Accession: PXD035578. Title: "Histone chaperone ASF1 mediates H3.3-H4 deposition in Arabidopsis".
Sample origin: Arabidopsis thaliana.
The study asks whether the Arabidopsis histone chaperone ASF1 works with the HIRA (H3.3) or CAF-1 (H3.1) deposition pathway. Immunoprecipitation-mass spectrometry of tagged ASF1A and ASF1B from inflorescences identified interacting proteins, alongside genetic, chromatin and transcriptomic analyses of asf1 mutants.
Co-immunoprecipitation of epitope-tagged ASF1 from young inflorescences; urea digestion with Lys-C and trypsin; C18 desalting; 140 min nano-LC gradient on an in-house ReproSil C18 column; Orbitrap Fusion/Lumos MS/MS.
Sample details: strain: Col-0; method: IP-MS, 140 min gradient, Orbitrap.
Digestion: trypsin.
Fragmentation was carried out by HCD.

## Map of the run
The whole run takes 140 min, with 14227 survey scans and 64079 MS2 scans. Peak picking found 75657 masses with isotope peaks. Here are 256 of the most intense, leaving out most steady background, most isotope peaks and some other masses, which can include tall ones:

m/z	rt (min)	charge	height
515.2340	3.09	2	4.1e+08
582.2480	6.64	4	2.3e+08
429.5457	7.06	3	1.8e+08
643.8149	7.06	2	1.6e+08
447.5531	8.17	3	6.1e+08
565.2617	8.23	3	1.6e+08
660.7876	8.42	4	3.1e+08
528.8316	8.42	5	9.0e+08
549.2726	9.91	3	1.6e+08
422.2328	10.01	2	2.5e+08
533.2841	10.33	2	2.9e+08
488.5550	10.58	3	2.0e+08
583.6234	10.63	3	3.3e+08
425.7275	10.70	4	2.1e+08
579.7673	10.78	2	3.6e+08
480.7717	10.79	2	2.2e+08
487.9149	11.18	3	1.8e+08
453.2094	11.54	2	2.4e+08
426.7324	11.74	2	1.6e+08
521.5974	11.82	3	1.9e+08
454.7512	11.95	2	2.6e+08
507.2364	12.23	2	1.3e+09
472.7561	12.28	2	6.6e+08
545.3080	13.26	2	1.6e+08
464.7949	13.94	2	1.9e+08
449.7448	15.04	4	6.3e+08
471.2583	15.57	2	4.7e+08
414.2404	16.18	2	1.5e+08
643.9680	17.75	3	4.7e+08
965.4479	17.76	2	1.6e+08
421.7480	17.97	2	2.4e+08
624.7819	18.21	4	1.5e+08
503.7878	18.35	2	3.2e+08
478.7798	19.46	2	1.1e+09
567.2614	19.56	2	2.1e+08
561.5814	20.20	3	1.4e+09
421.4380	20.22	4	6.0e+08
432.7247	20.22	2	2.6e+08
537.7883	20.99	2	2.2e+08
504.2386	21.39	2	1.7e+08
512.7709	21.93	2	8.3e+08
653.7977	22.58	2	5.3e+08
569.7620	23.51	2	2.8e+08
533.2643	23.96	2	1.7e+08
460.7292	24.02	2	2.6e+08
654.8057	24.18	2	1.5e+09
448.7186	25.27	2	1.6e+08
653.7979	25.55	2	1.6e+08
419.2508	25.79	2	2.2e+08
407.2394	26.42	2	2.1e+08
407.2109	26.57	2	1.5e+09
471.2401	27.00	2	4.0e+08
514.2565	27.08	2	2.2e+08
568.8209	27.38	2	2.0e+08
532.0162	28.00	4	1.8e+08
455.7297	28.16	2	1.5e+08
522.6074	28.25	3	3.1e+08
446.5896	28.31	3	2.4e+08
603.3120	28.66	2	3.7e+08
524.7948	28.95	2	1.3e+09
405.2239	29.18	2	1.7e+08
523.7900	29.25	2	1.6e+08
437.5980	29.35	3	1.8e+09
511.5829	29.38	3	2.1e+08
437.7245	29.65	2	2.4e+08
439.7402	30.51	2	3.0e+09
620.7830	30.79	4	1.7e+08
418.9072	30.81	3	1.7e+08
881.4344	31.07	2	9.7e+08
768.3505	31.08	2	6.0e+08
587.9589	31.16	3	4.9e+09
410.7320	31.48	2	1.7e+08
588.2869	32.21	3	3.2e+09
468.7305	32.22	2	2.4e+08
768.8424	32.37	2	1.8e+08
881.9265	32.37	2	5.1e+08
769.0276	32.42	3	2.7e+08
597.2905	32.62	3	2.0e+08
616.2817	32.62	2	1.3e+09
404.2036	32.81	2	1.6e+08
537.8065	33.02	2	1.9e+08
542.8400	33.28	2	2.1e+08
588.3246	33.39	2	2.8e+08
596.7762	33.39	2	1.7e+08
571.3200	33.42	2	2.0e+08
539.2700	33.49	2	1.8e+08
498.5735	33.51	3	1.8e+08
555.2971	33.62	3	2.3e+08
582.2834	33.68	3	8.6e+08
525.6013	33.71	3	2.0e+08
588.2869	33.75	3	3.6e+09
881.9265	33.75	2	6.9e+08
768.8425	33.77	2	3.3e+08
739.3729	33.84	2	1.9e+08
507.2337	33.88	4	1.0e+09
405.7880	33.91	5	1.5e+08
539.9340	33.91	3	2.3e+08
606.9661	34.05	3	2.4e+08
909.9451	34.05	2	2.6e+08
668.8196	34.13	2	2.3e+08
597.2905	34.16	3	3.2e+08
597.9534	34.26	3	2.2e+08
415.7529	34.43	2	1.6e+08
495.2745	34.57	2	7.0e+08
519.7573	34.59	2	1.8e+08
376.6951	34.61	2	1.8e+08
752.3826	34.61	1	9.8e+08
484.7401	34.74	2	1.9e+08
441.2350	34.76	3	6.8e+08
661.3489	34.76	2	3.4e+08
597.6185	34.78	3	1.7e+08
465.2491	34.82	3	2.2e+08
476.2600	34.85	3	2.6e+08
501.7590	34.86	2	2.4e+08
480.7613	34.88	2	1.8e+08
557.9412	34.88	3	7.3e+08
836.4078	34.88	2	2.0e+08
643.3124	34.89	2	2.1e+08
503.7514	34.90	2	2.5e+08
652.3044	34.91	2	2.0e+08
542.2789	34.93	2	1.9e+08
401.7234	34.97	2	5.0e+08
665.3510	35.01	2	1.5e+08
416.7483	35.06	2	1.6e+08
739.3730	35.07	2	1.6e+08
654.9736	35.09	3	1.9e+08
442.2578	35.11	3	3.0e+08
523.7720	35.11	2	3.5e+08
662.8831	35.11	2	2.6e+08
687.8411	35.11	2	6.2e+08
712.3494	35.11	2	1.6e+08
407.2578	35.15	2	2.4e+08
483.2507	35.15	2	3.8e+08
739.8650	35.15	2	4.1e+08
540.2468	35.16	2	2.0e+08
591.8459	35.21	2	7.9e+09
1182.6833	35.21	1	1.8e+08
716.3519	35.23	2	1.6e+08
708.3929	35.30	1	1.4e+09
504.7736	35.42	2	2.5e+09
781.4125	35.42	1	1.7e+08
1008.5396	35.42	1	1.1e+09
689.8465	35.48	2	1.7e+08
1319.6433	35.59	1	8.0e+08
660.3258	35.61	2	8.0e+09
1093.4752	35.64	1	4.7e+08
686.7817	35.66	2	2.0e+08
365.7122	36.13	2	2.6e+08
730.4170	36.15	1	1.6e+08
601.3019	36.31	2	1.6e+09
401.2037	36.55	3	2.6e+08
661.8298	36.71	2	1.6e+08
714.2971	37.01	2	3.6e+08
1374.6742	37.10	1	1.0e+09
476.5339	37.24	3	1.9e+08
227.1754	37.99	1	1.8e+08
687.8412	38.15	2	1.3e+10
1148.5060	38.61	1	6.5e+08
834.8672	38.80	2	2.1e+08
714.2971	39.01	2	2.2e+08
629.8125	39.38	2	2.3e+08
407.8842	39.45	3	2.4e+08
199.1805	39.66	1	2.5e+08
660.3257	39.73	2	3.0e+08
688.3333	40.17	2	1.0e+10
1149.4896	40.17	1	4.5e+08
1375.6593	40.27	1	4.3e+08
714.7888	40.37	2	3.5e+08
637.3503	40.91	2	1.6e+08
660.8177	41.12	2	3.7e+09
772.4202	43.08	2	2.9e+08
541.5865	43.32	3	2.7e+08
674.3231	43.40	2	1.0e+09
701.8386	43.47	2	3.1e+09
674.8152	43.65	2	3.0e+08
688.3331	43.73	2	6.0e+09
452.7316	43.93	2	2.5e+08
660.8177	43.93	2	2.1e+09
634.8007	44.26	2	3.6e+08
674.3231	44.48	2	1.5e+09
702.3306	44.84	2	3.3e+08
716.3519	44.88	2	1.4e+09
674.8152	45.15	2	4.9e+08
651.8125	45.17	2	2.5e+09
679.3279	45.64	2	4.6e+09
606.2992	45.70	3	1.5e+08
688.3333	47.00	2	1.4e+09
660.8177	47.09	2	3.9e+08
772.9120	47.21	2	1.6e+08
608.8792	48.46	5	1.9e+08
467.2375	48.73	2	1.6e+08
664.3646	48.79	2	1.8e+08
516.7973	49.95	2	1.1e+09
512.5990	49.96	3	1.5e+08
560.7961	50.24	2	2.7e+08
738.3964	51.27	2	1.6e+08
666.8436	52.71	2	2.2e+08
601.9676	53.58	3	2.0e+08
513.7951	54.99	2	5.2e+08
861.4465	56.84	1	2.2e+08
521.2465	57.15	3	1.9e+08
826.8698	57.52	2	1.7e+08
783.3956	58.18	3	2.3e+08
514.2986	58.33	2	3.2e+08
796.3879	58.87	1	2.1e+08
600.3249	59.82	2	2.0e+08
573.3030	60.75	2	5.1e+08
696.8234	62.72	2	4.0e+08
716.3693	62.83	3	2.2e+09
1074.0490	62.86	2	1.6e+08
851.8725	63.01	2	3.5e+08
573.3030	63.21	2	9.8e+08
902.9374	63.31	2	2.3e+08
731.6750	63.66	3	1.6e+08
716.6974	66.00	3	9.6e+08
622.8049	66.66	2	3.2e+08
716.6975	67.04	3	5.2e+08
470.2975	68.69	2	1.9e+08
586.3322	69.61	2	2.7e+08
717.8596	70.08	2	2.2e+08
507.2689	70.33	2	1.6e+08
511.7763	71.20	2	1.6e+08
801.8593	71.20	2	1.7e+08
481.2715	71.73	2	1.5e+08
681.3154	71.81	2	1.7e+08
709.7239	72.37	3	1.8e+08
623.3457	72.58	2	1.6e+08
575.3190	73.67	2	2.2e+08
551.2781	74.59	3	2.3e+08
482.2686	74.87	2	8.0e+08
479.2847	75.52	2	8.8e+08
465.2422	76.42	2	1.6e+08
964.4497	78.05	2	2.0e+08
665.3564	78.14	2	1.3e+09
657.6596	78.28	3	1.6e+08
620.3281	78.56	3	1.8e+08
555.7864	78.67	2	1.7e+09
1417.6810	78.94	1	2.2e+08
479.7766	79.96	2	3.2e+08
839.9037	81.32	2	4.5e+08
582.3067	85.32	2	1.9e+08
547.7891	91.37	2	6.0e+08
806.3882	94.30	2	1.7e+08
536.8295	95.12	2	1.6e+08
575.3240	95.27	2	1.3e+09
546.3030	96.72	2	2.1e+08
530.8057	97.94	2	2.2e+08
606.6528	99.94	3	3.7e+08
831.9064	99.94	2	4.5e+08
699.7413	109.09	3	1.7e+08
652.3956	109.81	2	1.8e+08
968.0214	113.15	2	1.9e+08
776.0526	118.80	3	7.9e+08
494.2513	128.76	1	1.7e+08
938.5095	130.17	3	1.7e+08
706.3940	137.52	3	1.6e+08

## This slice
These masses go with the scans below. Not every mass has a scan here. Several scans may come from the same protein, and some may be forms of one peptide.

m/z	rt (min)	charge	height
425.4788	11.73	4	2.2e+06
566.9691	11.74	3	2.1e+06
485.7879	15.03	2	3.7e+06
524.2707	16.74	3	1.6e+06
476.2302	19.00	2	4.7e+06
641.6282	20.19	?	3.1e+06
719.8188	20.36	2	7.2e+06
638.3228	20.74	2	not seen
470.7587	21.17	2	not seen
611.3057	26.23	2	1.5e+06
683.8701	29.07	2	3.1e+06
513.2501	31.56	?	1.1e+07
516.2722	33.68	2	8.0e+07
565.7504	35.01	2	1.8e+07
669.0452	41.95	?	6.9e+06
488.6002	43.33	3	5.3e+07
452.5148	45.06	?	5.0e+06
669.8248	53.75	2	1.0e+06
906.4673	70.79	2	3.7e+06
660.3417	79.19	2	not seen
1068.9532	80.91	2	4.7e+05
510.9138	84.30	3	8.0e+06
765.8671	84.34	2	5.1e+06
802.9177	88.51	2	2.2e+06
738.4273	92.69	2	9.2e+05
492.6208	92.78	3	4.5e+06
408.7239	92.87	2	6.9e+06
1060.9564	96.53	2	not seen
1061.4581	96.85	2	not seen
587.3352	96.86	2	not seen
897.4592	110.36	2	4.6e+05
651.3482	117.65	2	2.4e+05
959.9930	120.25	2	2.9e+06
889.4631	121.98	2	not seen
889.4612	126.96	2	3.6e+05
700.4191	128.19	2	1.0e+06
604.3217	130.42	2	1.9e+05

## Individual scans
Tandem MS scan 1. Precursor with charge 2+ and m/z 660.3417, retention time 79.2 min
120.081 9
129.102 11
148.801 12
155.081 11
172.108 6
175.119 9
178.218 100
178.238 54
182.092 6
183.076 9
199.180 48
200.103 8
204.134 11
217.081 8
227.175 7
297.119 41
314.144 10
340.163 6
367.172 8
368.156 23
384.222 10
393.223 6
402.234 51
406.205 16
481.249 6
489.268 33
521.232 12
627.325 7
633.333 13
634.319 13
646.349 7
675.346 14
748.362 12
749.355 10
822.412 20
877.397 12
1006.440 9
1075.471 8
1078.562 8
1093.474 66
Identified fragments: 204.134 y2 +GK; 402.234 y4 +PT; 489.268 y5 +S; 675.346 y6 +W; 822.412 y7 +F; 200.103 b2 +QA; 314.144 b3 +N; 129.102 y1-18; 384.222 y4-18; 182.092 b2-18; 183.076 b2-17; 297.119 b3-17; 367.172 b4-18; 368.156 b4-17; 627.325 b6-18; 172.108 a2; 120.081 imm. F
Top candidate: QANALFWSPTGK 0.99

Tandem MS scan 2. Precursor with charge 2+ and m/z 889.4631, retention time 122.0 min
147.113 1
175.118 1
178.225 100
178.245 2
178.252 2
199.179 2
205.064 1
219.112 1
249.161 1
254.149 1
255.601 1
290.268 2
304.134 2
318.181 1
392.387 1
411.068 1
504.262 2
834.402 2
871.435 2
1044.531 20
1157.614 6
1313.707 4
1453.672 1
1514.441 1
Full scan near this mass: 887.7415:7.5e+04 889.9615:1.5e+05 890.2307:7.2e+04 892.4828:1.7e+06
Identified fragments: 175.118 y1 +R; 504.262 y4 +PMT; 834.402 y7 +GC[Carbamidomethyl]L; 1044.531 y9 +PL; 1157.614 y10 +I; 1313.707 y12 +GV; 219.112 b2 +FA; 318.181 b3 +V; 304.134 internal VM[Oxidation]G
Top candidate: FAVM[Oxidation]GVIPLGC[Carbamidomethyl]LPMTR 0.99

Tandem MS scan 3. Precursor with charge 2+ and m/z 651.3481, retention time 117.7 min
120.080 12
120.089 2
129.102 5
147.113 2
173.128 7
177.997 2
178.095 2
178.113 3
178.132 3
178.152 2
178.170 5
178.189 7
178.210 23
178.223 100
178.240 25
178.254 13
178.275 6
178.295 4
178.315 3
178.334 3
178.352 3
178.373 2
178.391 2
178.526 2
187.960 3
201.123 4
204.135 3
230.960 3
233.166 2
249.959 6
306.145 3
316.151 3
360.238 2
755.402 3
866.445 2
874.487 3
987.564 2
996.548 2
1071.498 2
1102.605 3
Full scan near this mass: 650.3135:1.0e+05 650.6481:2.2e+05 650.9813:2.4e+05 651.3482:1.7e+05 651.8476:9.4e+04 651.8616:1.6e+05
Identified fragments: 147.113 y1 +K; 204.135 y2 +G; 755.402 y7; 996.548 y9 +IQ; 306.145 b3 +SAF; 129.102 y1-18; 866.445 y8-17; 120.080 imm. F
Top candidate: SAFIQGFSLFGK 0.75; alternatively anything else 0.25

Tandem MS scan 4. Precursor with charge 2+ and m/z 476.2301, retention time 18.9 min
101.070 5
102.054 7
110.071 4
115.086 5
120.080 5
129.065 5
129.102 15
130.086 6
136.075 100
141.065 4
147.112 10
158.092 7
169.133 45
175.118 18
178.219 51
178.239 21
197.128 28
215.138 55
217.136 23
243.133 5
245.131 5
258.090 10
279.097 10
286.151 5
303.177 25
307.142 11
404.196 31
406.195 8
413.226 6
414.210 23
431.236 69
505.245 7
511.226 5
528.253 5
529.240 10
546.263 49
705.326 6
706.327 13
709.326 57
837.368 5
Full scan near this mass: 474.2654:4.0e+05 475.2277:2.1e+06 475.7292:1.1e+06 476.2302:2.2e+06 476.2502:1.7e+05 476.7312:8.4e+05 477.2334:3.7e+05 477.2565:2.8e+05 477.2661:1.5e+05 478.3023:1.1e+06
Identified fragments: 175.118 y1 +R; 303.177 y3 +GA; 431.236 y4 +Q; 546.263 y5 +D; 709.326 y6 +Y; 243.133 b2 +EL; 406.195 b3 +Y; 158.092 y1-17; 286.151 y3-17; 413.226 y4-18; 414.210 y4-17; 528.253 y5-18; 529.240 y5-17; 102.054 a1; 215.138 a2; 129.065 internal GA; 279.097 internal YD; 101.070 imm. Q; 136.075 imm. Y
Top candidate: ELYDQGAR 0.99

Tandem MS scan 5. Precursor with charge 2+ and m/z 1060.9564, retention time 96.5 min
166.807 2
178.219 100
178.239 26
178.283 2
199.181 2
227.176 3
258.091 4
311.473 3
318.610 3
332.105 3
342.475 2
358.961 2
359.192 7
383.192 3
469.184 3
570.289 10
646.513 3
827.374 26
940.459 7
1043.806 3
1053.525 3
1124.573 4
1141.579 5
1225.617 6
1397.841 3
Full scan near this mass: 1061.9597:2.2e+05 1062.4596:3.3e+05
Identified fragments: 359.192 y3 +PDK; 570.289 y5 +PN; 827.374 y7 +PC[Carbamidomethyl]; 940.459 y8 +I; 1053.525 y9 +I; 1124.573 y10 +A; 1225.617 y11 +T; 332.105 b3 +NGC[Carbamidomethyl]; 469.184 internal PC[Carbamidomethyl]PN
Top candidate: NGC[Carbamidomethyl]C[Carbamidomethyl]C[Carbamidomethyl]MITAIIPC[Carbamidomethyl]PNPDK 0.90

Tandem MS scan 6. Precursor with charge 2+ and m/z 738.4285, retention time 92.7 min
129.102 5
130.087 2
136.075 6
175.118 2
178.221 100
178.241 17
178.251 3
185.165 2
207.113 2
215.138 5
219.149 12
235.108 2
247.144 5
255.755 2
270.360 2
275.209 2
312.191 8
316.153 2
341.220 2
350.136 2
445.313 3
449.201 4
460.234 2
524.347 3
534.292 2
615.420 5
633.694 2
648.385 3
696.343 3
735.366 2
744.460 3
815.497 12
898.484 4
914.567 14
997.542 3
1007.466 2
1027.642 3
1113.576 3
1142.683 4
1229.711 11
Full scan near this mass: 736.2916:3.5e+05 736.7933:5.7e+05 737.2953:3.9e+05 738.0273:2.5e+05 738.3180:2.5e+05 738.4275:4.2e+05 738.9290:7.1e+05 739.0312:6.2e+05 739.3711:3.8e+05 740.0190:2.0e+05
Identified fragments: 275.209 y2 +KK; 445.313 y4 +GI; 615.420 y6 +GL; 744.460 y7 +E; 815.497 y8 +A; 914.567 y9 +V; 1027.642 y10 +I; 1142.683 y11 +D; 1229.711 y12 +S; 247.144 b2 +VF; 449.201 b4 +SD; 129.102 y1-18; 130.087 y1-17; 219.149 a2; 316.153 internal SDI; 341.220 internal GLGI; 350.136 internal FSD
Top candidate: VFSDIVAEGLGIKK 0.99

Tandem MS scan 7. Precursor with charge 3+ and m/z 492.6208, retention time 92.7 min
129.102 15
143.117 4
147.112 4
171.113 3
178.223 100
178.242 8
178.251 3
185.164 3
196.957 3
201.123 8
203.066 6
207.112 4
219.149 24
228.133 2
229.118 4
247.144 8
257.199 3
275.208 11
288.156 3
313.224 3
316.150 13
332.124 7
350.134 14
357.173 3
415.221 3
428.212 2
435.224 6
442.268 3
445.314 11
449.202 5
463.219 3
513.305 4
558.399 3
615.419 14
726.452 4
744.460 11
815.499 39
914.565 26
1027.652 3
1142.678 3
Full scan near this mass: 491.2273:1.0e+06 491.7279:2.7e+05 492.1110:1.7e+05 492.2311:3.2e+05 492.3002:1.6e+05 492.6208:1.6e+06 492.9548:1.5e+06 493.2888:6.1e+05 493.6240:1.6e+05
The same neutral mass as scan 6, in a different charge state and at about the same time. Shared peaks include scan 6's y2, y4, y6, y7, y8, y9, y10 and y11.
Identified fragments: 147.112 y1 +K; 275.208 y2 +K; 445.314 y4 +GI; 558.399 y5 +L; 615.419 y6 +G; 744.460 y7 +E; 815.499 y8 +A; 914.565 y9 +V; 1027.652 y10 +I; 1142.678 y11 +D; 247.144 b2 +VF; 449.202 b4 +SD; 129.102 y1-18; 257.199 y2-18; 726.452 y7-18; 219.149 a2; 143.117 internal VA-28; 171.113 internal VA; 201.123 internal DI-28; 203.066 internal SD; 228.133 internal GLG; 229.118 internal DI; 316.150 internal SDI; 332.124 internal FSD-18; 350.134 internal FSD; 415.221 internal SDIV; 463.219 internal FSDI
Top candidate: VFSDIVAEGLGIKK 0.99

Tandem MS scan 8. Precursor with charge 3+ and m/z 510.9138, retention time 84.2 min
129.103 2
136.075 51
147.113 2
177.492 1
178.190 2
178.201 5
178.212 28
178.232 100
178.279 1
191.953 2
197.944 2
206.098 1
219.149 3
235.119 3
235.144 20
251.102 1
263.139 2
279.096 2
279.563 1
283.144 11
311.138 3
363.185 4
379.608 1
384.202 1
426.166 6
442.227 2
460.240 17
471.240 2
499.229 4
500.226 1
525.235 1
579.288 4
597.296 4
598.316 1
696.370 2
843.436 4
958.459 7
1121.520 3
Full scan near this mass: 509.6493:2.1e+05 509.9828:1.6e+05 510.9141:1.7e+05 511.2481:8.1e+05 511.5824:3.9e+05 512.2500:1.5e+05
Identified fragments: 147.113 y1 +K; 363.185 y3 +SE; 460.240 y4 +P; 597.296 y5 +H; 696.370 y6 +V; 843.436 y7 +F; 958.459 y8 +D; 1121.520 y9 +Y; 263.139 b2 +YV; 129.103 y1-18; 442.227 y4-18; 579.288 y5-18; 235.144 a2; 384.202 internal FVH; 426.166 internal FYD; 499.229 internal DFVH; 525.235 internal VFYD; 136.075 imm. Y
Top candidate: YVFYDFVHPSEK 0.99

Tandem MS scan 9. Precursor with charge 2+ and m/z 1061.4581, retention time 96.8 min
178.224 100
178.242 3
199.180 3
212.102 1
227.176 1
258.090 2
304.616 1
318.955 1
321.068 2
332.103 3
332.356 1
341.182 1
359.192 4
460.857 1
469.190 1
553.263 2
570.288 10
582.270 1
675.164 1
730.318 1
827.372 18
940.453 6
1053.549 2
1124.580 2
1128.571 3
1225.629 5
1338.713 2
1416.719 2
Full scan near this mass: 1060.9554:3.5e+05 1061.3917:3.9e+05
Identified fragments: 359.192 y3 +PDK; 570.288 y5 +PN; 730.318 y6 +C[Carbamidomethyl]; 827.372 y7 +P; 940.453 y8 +I; 1053.549 y9 +I; 1124.580 y10 +A; 1225.629 y11 +T; 1338.713 y12 +I; 332.103 b3 +NGC[Carbamidomethyl]; 341.182 y3-18; 553.263 y5-17; 469.190 internal PC[Carbamidomethyl]PN
Top candidate: NGC[Carbamidomethyl]C[Carbamidomethyl]C[Carbamidomethyl]MITAIIPC[Carbamidomethyl]PNPDK via the M+1 peak 0.99

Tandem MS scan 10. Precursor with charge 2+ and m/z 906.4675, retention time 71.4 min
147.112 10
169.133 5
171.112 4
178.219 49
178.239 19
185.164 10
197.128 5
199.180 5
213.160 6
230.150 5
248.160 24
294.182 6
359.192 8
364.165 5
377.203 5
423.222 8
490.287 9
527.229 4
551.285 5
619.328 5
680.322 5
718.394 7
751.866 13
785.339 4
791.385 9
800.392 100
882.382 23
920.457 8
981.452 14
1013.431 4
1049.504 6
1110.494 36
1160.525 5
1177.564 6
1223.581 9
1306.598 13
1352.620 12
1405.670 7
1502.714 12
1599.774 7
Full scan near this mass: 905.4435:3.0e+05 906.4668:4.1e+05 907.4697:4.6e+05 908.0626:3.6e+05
Identified fragments: 147.112 y1 +K; 248.160 y2 +T; 377.203 y3 +E; 490.287 y4 +L; 619.328 y5 +E; 718.394 y6 +V; 920.457 y8 +SD; 1049.504 y9 +E; 1177.564 y10 +Q; 1306.598 y11 +E; 1405.670 y12 +V; 1502.714 y13 +P; 751.866 y13^2; 1599.774 y14 +P; 800.392 y14^2; 213.160 b2 +VL; 230.150 y2-18; 359.192 y3-18; 1160.525 y10-17; 791.385 y14-18^2; 185.164 a2; 169.133 internal PV-28; 197.128 internal PV; 294.182 internal PPV; 423.222 internal PPVE; 551.285 internal PPVEQ; 680.322 internal PPVEQE
Top candidate: VLPPVEQESDVELETK 0.99

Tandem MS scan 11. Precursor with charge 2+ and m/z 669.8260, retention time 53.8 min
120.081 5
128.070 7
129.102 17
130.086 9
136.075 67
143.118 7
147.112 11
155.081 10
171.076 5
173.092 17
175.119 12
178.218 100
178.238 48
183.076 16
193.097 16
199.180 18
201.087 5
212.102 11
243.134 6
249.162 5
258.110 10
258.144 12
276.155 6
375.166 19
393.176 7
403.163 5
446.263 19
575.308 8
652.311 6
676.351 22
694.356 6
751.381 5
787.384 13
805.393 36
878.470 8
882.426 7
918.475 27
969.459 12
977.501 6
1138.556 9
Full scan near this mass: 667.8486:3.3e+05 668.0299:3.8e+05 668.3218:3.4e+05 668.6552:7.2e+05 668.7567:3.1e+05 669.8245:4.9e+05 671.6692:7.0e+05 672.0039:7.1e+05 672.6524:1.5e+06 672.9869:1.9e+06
Identified fragments: 147.112 y1 +K; 276.155 y2 +E; 446.263 y4 +GL; 575.308 y5 +E; 676.351 y6 +T; 805.393 y7 +E; 918.475 y8 +L; 1138.556 y10 +GY; 201.087 b2 +EA; 258.110 b3 +G; 129.102 y1-18; 130.086 y1-17; 258.144 y2-18; 787.384 y7-18; 183.076 b2-18; 403.163 b4-18; 173.092 a2; 243.134 internal LE; 136.075 imm. Y
Top candidate: EAGYLETEGLEK 0.99

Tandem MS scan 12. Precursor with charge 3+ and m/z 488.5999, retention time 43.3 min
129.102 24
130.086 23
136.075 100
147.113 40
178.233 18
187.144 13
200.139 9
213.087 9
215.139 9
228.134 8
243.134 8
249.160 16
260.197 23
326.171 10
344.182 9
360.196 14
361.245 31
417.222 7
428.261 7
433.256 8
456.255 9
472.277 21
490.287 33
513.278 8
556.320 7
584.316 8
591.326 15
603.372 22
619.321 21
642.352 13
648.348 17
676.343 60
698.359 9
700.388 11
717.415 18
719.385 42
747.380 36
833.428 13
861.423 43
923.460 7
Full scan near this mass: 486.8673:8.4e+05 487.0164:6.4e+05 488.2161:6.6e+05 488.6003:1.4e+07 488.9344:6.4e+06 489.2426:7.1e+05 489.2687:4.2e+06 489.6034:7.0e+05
Identified fragments: 147.113 y1 +K; 260.197 y2 +L; 361.245 y3 +T; 603.372 y5 +LE; 717.415 y6 +N; 433.256 b3 +YLR; 619.321 b5 +GE; 676.343 b6 +G; 747.380 b7 +A; 861.423 b8 +N; 129.102 y1-18; 130.086 y1-17; 472.277 y4-18; 700.388 y6-17; 642.352 y12-17^2; 249.160 a2; 591.326 a5; 648.348 a6; 719.385 a7; 833.428 a8; 187.144 internal TL-28; 200.139 internal NL-28; 215.139 internal TL; 228.134 internal NL; 243.134 internal LE; 326.171 internal LET-18; 344.182 internal LET; 456.255 internal LRGE; 136.075 imm. Y
Top candidate: YLRGEGANLETLK 0.99

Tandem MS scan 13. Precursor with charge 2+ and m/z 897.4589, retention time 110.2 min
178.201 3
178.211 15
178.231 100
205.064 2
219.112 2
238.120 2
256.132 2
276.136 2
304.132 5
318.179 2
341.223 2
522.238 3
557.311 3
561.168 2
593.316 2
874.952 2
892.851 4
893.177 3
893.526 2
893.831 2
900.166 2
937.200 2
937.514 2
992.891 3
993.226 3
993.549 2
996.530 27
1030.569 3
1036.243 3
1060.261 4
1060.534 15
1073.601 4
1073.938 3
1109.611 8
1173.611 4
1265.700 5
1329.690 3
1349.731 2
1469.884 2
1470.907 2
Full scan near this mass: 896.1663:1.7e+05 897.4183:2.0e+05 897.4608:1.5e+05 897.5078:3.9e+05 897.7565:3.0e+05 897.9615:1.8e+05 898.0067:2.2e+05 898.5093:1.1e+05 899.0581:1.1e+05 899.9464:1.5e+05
Against scan 2, the neutral mass is about 15.99 Da heavier. Shared peaks include that scan's b2 and b3. Shifted by that mass: scan 2's y9 to 1060.534, y10 to 1173.611, y12 to 1329.690.
Identified fragments: 1060.534 y9; 1173.611 y10 +I; 1329.690 y12 +GV; 219.112 b2 +FA; 318.179 b3 +V; 522.238 b5 +M[Oxidation]G; 996.530 y9-64; 1109.611 y10-64; 1265.700 y12-64; 557.311 b6-64
Top candidate: FAVM[Oxidation]GVIPLGC[Carbamidomethyl]LPM[Oxidation]TR 0.90

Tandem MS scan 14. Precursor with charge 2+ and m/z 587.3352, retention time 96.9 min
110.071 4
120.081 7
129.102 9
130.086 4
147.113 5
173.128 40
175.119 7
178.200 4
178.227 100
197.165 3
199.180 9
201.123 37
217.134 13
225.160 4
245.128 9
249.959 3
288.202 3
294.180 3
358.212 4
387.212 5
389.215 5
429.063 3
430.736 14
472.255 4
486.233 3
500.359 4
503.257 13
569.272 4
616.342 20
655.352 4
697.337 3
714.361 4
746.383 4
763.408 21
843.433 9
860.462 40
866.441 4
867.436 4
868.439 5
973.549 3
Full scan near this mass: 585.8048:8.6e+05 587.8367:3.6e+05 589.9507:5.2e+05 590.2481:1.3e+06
Identified fragments: 147.113 y1 +K; 389.215 y3 +NQ; 503.257 y4 +N; 616.342 y5 +L; 763.408 y6 +F; 860.462 y7 +P; 430.736 y7^2; 973.549 y8 +L; 201.123 b2 +SL; 129.102 y1-18; 130.086 y1-17; 486.233 y4-17; 746.383 y6-17; 843.433 y7-17; 173.128 a2; 217.134 internal PF-28; 245.128 internal PF; 358.212 internal LPF; 472.255 internal PFLN; 714.361 internal PFLNNQ; 120.081 imm. F
Top candidate: SLLPFLNNQK 0.99

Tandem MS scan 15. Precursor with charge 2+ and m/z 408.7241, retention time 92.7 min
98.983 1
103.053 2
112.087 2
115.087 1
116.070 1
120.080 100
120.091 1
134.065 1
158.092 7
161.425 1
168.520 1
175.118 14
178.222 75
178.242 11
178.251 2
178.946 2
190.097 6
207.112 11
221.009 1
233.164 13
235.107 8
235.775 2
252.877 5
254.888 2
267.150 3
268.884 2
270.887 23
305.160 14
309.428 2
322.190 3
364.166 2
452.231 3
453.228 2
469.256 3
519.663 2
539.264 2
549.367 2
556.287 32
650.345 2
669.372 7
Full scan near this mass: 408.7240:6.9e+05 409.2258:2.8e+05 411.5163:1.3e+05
Identified fragments: nothing assigned
Top candidate: no peptide assigned

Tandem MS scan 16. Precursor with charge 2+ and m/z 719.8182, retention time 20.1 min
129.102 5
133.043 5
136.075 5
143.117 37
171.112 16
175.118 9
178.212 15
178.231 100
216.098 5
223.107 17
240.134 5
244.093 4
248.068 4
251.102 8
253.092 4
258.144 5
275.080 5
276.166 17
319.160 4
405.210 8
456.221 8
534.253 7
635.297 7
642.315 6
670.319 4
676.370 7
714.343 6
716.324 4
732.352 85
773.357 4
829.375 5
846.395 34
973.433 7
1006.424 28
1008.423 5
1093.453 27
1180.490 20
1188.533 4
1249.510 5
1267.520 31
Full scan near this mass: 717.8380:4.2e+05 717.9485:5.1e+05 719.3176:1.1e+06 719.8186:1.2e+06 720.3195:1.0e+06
Identified fragments: 175.118 y1 +R; 276.166 y2 +T; 405.210 y3 +E; 534.253 y4 +E; 635.297 y5 +T; 732.352 y6 +P; 846.395 y7 +N; 1006.424 y8 +C[Carbamidomethyl]; 1093.453 y9 +S; 1180.490 y10 +S; 1267.520 y11 +S; 171.112 b2 +GI; 258.144 b3 +S; 714.343 y6-18; 829.375 y7-17; 1249.510 y11-18; 240.134 b3-18; 143.117 a2; 248.068 internal SC[Carbamidomethyl]; 275.080 internal C[Carbamidomethyl]N; 133.043 imm. C(cam)
Top candidate: GISSSC[Carbamidomethyl]NPTEETR via the M+1 peak 0.90

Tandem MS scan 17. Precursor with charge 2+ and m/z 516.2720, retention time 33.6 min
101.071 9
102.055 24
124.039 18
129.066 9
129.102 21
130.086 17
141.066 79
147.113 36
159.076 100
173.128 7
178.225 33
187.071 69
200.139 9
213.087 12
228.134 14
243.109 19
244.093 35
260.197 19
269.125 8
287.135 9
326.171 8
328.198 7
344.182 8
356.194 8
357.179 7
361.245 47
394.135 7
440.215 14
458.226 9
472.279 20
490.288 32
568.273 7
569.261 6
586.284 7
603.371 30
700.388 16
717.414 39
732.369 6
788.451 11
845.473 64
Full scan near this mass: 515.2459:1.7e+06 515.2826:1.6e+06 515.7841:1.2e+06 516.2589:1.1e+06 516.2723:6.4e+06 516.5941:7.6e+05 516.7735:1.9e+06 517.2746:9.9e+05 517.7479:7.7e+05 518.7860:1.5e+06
Compared with scan 12, the neutral mass is about 432.25 Da lighter. Recurring here: that scan's y1, y2, y3, y5 and y6. Shifted by that mass: scan 12's b5 to 187.071 (b2 here), b6 to 244.093 (b3 here).
Identified fragments: 147.113 y1 +K; 260.197 y2 +L; 361.245 y3 +T; 490.288 y4 +E; 603.371 y5 +L; 717.414 y6 +N; 788.451 y7 +A; 845.473 y8 +G; 187.071 b2 +GE; 244.093 b3 +G; 129.102 y1-18; 130.086 y1-17; 472.279 y4-18; 700.388 y6-17; 159.076 a2; 101.071 internal GA-28; 129.066 internal GA; 200.139 internal NL-28; 228.134 internal NL; 243.109 internal GAN; 326.171 internal LET-18; 344.182 internal LET; 356.194 internal GANL; 357.179 internal NLE; 458.226 internal NLET; 102.055 imm. E
Top candidate: GEGANLETLK 0.99

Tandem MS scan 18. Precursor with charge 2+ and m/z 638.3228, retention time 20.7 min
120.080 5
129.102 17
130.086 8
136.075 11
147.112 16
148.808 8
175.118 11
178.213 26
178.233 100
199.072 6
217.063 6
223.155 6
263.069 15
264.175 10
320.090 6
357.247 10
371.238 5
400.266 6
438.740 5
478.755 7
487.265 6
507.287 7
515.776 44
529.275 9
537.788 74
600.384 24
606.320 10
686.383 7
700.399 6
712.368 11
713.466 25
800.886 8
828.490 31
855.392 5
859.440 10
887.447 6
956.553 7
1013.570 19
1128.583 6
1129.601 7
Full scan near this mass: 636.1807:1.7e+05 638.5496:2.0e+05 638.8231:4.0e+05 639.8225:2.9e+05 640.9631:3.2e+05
Identified fragments: 175.118 y1 +R; 956.553 y8; 1013.570 y9 +G; 507.287 y9^2; 263.069 b2 +M[Oxidation]D; 320.090 b3 +G; 712.368 y6-18; 199.072 b2-64; 606.320 parent-64^2
Top candidate: M[Oxidation]DGLIINNDVR 0.55; alternatively anything else 0.45

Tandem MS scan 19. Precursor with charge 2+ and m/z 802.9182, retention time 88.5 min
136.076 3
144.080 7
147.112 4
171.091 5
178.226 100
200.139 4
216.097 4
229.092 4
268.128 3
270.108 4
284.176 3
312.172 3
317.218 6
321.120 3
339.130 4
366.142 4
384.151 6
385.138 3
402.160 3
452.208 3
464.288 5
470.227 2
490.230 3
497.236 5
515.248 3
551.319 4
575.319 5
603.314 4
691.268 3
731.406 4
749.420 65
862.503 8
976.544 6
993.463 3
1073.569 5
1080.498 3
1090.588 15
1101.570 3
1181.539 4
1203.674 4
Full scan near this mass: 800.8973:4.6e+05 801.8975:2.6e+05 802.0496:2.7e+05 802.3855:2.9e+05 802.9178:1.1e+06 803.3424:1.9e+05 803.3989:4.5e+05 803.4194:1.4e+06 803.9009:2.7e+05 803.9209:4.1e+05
Identified fragments: 147.112 y1 +K; 317.218 y3 +GL; 464.288 y4 +F; 551.319 y5 +S; 749.420 y7 +PT; 862.503 y8 +I; 976.544 y9 +N; 1090.588 y10 +N; 1203.674 y11 +I; 402.160 b4; 515.248 b5 +I; 731.406 y7-18; 1073.569 y10-17; 270.108 b3-18; 384.151 b4-18; 385.138 b4-17; 497.236 b5-18; 216.097 internal TN; 229.092 internal NN; 490.230 internal PTSFG; 603.314 internal PTSFGL
Top candidate: EGTNINNIPTSFGLK 0.99

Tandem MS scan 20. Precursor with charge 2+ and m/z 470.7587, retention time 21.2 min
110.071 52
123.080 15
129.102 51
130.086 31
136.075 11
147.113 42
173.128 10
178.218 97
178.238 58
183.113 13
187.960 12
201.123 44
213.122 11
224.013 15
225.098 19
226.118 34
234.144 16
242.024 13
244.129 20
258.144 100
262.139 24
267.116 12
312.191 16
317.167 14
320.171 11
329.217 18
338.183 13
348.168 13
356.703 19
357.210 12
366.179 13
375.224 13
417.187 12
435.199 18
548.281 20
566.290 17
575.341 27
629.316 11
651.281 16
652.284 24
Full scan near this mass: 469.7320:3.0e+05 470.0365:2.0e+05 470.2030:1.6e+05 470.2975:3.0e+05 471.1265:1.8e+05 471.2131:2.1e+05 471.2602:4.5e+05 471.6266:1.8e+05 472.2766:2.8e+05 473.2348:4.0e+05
Identified fragments: 147.113 y1 +K; 262.139 y2 +D; 375.224 y3 +L; 575.341 y5 +SL; 356.703 y6^2 +H; 366.179 b3 +EVH; 566.290 b5 +SL; 129.102 y1-18; 130.086 y1-17; 244.129 y2-18; 357.210 y3-18; 348.168 b3-18; 435.199 b4-18; 548.281 b5-18; 201.123 a2; 338.183 a3; 110.071 imm. H
Top candidate: EVHSLLDK 0.99

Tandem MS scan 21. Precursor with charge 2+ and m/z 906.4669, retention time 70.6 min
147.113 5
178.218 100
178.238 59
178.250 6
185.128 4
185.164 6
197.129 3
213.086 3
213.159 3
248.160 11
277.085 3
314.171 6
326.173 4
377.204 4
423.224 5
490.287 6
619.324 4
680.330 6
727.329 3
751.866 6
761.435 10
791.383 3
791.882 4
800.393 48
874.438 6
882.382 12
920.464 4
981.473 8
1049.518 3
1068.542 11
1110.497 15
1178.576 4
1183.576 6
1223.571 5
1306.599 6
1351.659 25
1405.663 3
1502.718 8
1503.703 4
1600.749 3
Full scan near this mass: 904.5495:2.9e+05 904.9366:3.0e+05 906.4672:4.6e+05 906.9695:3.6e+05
Same precursor as scan 10. The peaks in common include scan 10's y4, y5, y8, y11, y12, y13, y13^2 and y14^2.
Identified fragments: 147.113 y1 +K; 248.160 y2 +T; 377.204 y3 +E; 490.287 y4 +L; 619.324 y5 +E; 920.464 y8 +SDV; 1306.599 y11 +EQE; 1405.663 y12 +V; 1502.718 y13 +P; 751.866 y13^2; 800.393 y14^2 +P; 213.159 b2 +VL; 791.383 y14-18^2; 791.882 y14-17^2; 185.164 a2; 326.173 internal PVE; 423.224 internal PPVE; 680.330 internal PPVEQE
Top candidate: VLPPVEQESDVELETK 0.99
Looks chimeric with: LAEM[Oxidation]PADSGYPAYLAAR, 2+, precursor 906.43. Ions: 185.128 b2; 314.171 b3; 761.435 y7; 1068.542 y10; 1183.576 y11; 1351.659 y13

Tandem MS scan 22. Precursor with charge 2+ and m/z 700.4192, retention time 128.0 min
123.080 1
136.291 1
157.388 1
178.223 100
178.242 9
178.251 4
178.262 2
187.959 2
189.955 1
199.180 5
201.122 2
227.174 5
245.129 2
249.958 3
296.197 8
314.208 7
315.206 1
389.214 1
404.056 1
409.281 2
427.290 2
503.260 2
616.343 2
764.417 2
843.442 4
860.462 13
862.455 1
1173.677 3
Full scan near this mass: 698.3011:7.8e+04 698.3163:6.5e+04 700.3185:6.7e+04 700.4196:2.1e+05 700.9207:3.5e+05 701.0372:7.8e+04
Relative to scan 14, the neutral mass is about 226.17 Da heavier. Recurring here: that scan's y3, y4, y5 and y7. Moved by the same mass: scan 14's b2 to 427.290 (b4 here).
Identified fragments: 389.214 y3 +NQK; 503.260 y4 +N; 616.343 y5 +L; 860.462 y7 +PF; 1173.677 y10 +SLL; 227.174 b2 +IL; 314.208 b3 +S; 427.290 b4 +L; 843.442 y7-17; 296.197 b3-18; 409.281 b4-18; 199.180 a2
Top candidate: ILSLLPFLNNQK 0.99

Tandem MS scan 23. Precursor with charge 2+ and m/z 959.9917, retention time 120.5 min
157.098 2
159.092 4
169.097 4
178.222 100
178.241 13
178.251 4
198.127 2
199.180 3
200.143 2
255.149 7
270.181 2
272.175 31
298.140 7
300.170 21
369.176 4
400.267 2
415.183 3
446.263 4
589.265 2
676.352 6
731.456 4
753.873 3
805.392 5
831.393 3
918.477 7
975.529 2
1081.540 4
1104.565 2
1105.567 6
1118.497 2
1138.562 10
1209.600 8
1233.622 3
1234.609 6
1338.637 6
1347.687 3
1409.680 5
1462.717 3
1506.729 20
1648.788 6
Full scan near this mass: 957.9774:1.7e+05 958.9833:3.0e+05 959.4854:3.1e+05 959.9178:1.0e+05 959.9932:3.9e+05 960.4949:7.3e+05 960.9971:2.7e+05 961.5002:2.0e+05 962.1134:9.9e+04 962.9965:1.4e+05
Relative to scan 11, the neutral mass is about 580.33 Da heavier. Shared peaks include that scan's y4, y6, y7, y8 and y10.
Identified fragments: 446.263 y4; 676.352 y6 +TE; 805.392 y7 +E; 918.477 y8 +L; 1081.540 y9 +Y; 1138.562 y10 +G; 1209.600 y11 +A; 1338.637 y12 +E; 1409.680 y13 +A; 1506.729 y14 +P; 753.873 y14^2; 300.170 b2 +WL; 272.175 a2; 169.097 internal PA; 298.140 internal PAE; 369.176 internal PAEA; 589.265 internal PAEAGY; 159.092 imm. W
Top candidate: WLLPAEAGYLETEGLEK 0.99

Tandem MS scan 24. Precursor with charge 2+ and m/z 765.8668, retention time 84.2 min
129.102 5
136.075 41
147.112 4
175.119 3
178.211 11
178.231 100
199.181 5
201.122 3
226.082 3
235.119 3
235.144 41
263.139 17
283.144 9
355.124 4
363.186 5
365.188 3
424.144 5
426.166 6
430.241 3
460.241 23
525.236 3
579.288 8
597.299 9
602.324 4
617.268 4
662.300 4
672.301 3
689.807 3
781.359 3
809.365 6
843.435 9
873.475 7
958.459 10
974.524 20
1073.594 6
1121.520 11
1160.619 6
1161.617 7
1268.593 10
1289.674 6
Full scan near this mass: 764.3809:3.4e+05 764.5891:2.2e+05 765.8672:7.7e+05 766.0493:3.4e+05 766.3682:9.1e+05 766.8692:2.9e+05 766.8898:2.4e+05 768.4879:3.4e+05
The same neutral mass as scan 8, in a different charge state and at about the same time. The peaks in common include that scan's b2, y1, y3, y4, y5, y7, y8 and y9.
Identified fragments: 147.112 y1 +K; 363.186 y3 +SE; 460.241 y4 +P; 597.299 y5 +H; 843.435 y7 +FV; 958.459 y8 +D; 1121.520 y9 +Y; 1268.593 y10 +F; 263.139 b2 +YV; 129.102 y1-18; 579.288 y5-18; 235.144 a2; 235.119 internal HP; 426.166 internal FYD; 525.236 internal VFYD; 136.075 imm. Y
Top candidate: YVFYDFVHPSEK 0.99

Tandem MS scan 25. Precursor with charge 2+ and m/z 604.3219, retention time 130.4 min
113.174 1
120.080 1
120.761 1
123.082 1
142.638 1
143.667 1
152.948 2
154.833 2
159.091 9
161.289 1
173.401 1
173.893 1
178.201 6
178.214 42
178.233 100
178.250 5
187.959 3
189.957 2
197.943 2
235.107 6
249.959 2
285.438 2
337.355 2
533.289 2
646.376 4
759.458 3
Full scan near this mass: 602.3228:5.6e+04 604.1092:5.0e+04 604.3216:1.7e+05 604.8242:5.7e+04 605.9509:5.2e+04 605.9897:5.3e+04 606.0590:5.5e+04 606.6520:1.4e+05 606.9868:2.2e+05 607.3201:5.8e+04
Identified fragments: 533.289 y5; 646.376 y6 +L; 759.458 y7 +L; 235.107 a2; 120.080 imm. F; 159.091 imm. W
Top candidate: DFWLLSAVEK 0.70; alternatively anything else 0.30

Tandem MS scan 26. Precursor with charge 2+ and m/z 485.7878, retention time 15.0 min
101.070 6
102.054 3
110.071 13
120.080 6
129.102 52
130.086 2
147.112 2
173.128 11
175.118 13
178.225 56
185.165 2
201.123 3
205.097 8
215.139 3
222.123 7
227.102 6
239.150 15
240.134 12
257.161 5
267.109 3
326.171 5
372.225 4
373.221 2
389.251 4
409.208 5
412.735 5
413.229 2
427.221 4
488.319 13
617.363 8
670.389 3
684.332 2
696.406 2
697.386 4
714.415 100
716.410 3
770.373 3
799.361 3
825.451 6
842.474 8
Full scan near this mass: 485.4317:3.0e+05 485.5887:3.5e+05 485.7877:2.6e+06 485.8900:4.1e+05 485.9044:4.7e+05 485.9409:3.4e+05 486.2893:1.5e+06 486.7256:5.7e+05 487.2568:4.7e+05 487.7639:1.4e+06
Identified fragments: 175.118 y1 +R; 389.251 y3 +TI; 488.319 y4 +V; 617.363 y5 +E; 714.415 y6 +P; 842.474 y7 +Q; 257.161 b2 +KQ; 372.225 y3-17; 696.406 y6-18; 697.386 y6-17; 825.451 y7-17; 412.735 y7-18^2; 413.229 y7-17^2; 239.150 b2-18; 240.134 b2-17; 173.128 internal VT-28; 201.123 internal VT; 215.139 internal TI; 227.102 internal PE; 326.171 internal PEV; 427.221 internal PEVT; 101.070 imm. Q; 102.054 imm. E
Top candidate: KQPEVTIR 0.99

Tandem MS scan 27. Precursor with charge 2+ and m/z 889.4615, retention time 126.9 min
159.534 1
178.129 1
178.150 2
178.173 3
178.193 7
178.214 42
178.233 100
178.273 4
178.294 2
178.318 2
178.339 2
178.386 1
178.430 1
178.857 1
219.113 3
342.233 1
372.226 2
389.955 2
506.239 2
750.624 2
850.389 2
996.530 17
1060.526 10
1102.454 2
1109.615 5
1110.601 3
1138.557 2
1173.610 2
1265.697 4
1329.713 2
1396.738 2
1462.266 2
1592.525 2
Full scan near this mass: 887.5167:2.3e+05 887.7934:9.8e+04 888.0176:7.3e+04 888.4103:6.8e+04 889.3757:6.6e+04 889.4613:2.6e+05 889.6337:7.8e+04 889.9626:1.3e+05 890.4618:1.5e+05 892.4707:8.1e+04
Compared with scan 13, the neutral mass is about 15.99 Da lighter. Recurring here: scan 13's b2, y9 and y10. Shifted by that mass: that scan's b5 to 506.239.
Identified fragments: 850.389 y7; 1060.526 y9 +PL; 1173.610 y10 +I; 219.113 b2 +FA; 506.239 b5 +VMG; 996.530 y9-64; 1109.615 y10-64; 1265.697 y12-64; 1396.738 y13-64
Top candidate: FAVMGVIPLGC[Carbamidomethyl]LPM[Oxidation]TR 0.90

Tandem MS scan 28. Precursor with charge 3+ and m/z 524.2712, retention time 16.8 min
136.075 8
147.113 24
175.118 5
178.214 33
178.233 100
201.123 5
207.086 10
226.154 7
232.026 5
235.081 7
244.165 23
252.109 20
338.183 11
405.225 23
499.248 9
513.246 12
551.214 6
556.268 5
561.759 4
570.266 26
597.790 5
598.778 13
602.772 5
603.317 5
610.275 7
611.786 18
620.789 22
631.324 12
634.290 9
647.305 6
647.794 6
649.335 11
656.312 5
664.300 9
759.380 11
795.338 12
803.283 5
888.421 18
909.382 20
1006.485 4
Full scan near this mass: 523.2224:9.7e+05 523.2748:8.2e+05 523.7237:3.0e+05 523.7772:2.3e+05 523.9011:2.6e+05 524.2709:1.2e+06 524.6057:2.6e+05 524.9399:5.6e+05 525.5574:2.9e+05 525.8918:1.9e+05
Identified fragments: 147.113 y1 +K; 405.225 b3 +RTF; 631.324 b5 +PE; 759.380 b6 +Q; 888.421 b7 +E; 513.246 b8^2 +H; 570.266 b9^2 +N; 620.789 b10^2 +T; 656.312 b11^2 +A; 561.759 b9-17^2; 611.786 b10-18^2; 647.305 b11-18^2; 647.794 b11-17^2
Top candidate: RTFPEQEHNTAIK 0.99

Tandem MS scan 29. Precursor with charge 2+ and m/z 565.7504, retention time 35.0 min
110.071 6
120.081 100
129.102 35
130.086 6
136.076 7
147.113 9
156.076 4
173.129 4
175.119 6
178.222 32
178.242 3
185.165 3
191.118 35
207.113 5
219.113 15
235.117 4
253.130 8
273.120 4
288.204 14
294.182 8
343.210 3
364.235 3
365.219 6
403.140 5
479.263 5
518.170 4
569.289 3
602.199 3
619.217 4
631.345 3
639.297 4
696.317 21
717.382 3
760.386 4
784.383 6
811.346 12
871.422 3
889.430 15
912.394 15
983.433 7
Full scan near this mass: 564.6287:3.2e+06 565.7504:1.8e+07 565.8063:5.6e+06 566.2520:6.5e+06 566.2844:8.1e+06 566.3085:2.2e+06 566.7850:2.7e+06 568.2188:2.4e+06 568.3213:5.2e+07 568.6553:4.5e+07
Identified fragments: 147.113 y1 +K; 294.182 y2 +F; 365.219 y3 +A; 479.263 y4 +N; 639.297 y5 +C[Carbamidomethyl]; 696.317 y6 +G; 811.346 y7 +D; 912.394 y8 +T; 983.433 y9 +A; 219.113 b2 +FA; 129.102 y1-18; 130.086 y1-17; 191.118 a2; 403.140 internal GC[Carbamidomethyl]NA; 120.081 imm. F
Top candidate: FATDGC[Carbamidomethyl]NAFK 0.99

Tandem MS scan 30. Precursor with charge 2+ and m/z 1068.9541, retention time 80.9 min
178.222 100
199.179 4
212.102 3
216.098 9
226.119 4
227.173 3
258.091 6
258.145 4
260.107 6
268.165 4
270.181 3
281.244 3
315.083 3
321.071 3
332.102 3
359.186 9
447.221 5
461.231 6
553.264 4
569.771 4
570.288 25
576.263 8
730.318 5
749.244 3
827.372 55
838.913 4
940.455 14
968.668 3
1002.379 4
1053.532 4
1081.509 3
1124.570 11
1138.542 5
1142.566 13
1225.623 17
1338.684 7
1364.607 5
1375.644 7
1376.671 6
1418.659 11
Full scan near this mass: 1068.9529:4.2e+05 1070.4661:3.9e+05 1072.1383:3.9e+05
Against scan 5, this peptide measures about 16.00 Da heavier. Shared peaks include that scan's b3, y5, y7, y8, y9, y10 and y11.
Identified fragments: 570.288 y5; 730.318 y6 +C[Carbamidomethyl]; 827.372 y7 +P; 940.455 y8 +I; 1053.532 y9 +I; 1124.570 y10 +A; 1225.623 y11 +T; 332.102 b3 +NGC[Carbamidomethyl]; 553.264 y5-17
Top candidate: NGC[Carbamidomethyl]C[Carbamidomethyl]C[Carbamidomethyl]M[Oxidation]ITAIIPC[Carbamidomethyl]PNPDK 0.99

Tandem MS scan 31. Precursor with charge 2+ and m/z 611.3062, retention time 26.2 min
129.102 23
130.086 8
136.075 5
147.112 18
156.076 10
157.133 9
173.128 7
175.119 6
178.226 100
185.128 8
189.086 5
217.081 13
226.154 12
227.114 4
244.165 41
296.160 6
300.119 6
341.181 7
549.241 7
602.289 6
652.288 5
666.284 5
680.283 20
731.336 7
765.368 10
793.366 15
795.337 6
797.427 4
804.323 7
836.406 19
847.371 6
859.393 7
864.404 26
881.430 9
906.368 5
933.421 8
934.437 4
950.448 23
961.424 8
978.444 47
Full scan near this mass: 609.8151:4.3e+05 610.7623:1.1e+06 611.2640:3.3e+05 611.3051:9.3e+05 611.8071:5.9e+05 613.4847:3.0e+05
Identified fragments: 147.112 y1 +K; 244.165 y2 +P; 549.241 b4; 680.283 b5 +M; 793.366 b6 +L; 864.404 b7 +A; 978.444 b8 +N; 129.102 y1-18; 130.086 y1-17; 226.154 y2-18; 341.181 y3-17; 847.371 b7-17; 961.424 b8-17; 652.288 a5; 765.368 a6; 836.406 a7; 950.448 a8; 136.075 imm. Y
Top candidate: RDNYMLANPK 0.99

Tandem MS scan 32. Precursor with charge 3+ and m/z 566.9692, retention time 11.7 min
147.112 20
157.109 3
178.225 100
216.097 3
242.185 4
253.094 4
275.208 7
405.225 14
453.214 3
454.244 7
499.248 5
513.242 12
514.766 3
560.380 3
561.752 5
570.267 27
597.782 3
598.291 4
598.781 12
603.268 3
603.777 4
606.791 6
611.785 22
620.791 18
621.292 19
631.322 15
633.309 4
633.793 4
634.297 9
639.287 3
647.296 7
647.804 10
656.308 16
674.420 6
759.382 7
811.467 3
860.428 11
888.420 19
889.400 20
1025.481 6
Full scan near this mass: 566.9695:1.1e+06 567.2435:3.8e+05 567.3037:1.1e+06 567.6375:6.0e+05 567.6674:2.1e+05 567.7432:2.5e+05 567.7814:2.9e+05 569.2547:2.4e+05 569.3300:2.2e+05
Relative to scan 28, this peptide measures about 128.09 Da heavier. The peaks in common include that scan's b5, b6, b7, b8^2, b9^2, b10^2, b11^2 and y1.
Identified fragments: 147.112 y1 +K; 275.208 y2 +K; 560.380 y5 +TAI; 674.420 y6 +N; 811.467 y7 +H; 405.225 b3 +RTF; 631.322 b5 +PE; 759.382 b6 +Q; 888.420 b7 +E; 1025.481 b8 +H; 513.242 b8^2; 570.267 b9^2 +N; 620.791 b10^2 +T; 656.308 b11^2 +A; 561.752 b9-17^2; 611.785 b10-18^2; 647.296 b11-18^2; 647.804 b11-17^2; 860.428 a7; 216.097 internal NT; 242.185 internal IK; 621.292 b10^2 13C
Top candidate: RTFPEQEHNTAIKK 0.99

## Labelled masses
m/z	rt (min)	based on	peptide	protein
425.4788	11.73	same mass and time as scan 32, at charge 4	RTFPEQEHNTAIKK	F18K10.11
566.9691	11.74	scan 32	RTFPEQEHNTAIKK	F18K10.11
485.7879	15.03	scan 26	KQPEVTIR	MIF21.13
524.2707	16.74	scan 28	RTFPEQEHNTAIK	F18K10.11
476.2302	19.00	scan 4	ELYDQGAR	EXL4
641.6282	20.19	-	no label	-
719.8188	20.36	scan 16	GISSSC[Carbamidomethyl]NPTEETR via the M+1 peak	UBN1
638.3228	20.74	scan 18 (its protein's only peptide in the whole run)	M[Oxidation]DGLIINNDVR (uncertain)	Eukaryotic translation initiation factor 3 subunit K (A0A7G2F2S5) (or a close relative), if the peptide is right (rests on one peptide)
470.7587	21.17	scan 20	EVHSLLDK	F18K10.11
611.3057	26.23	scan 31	RDNYMLANPK	MIF21.13
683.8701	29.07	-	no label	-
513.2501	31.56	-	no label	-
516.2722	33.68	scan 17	GEGANLETLK	F18K10.11
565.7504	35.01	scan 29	FATDGC[Carbamidomethyl]NAFK	MIF21.13
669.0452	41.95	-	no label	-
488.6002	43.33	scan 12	YLRGEGANLETLK	F18K10.11
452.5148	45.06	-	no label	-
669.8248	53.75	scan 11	EAGYLETEGLEK	F18K10.11
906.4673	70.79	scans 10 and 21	VLPPVEQESDVELETK	F18K10.11
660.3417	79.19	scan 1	QANALFWSPTGK	TIF3B1
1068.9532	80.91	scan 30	NGC[Carbamidomethyl]C[Carbamidomethyl]C[Carbamidomethyl]M[Oxidation]ITAIIPC[Carbamidomethyl]PNPDK	EXL4
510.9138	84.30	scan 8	YVFYDFVHPSEK	EXL4
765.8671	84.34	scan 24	YVFYDFVHPSEK	EXL4
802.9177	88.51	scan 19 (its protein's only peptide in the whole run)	EGTNINNIPTSFGLK	AHL4 (rests on one peptide)
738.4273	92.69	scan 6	VFSDIVAEGLGIKK	EXL4
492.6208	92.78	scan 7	VFSDIVAEGLGIKK	EXL4
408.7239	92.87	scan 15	no label	-
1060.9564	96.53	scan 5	NGC[Carbamidomethyl]C[Carbamidomethyl]C[Carbamidomethyl]MITAIIPC[Carbamidomethyl]PNPDK	EXL4
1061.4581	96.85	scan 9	NGC[Carbamidomethyl]C[Carbamidomethyl]C[Carbamidomethyl]MITAIIPC[Carbamidomethyl]PNPDK via the M+1 peak	EXL4
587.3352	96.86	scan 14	SLLPFLNNQK	rps18
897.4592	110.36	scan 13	FAVM[Oxidation]GVIPLGC[Carbamidomethyl]LPM[Oxidation]TR	EXL4
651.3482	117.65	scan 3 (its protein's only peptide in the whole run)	SAFIQGFSLFGK (uncertain)	Uncharacterized protein T25B15_20 (Q9FT57), if the peptide is right (rests on one peptide)
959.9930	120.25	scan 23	WLLPAEAGYLETEGLEK	F18K10.11
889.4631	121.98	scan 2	FAVM[Oxidation]GVIPLGC[Carbamidomethyl]LPMTR	EXL4
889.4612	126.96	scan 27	FAVMGVIPLGC[Carbamidomethyl]LPM[Oxidation]TR	EXL4
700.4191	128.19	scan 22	ILSLLPFLNNQK	rps18
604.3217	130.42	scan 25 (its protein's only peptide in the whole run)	DFWLLSAVEK (uncertain)	mRNA guanylyltransferase (F4IYM6), if the peptide is right (rests on one peptide)

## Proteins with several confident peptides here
- Scans 2, 4, 5, 6, 7, 8, 9, 13, 24, 27 and 30: 5 peptides of GDSL esterase/lipase EXL4 (EXL4, Q0WUV7). These scans cover residues 74-87, 203-210, 212-227 and 296-325 of its 343 residues.
- Scans 10, 11, 12, 17, 20, 21, 23, 28 and 32: 8 peptides of F18K10.11 protein (F18K10.11, Q9LPP3). These scans cover residues 14-29, 33-45, 73-89, 422-429 and 501-514 of its 536 residues.
- Scans 14 and 22: 2 peptides of Small ribosomal subunit protein bS18c (rps18, P56807). These scans cover residues 71-82 of its 101 residues.
- Scans 26, 29 and 31: 3 peptides of Rrp15p protein (MIF21.13, F4K087). These scans cover residues 76-83, 123-132 and 320-329 of its 356 residues.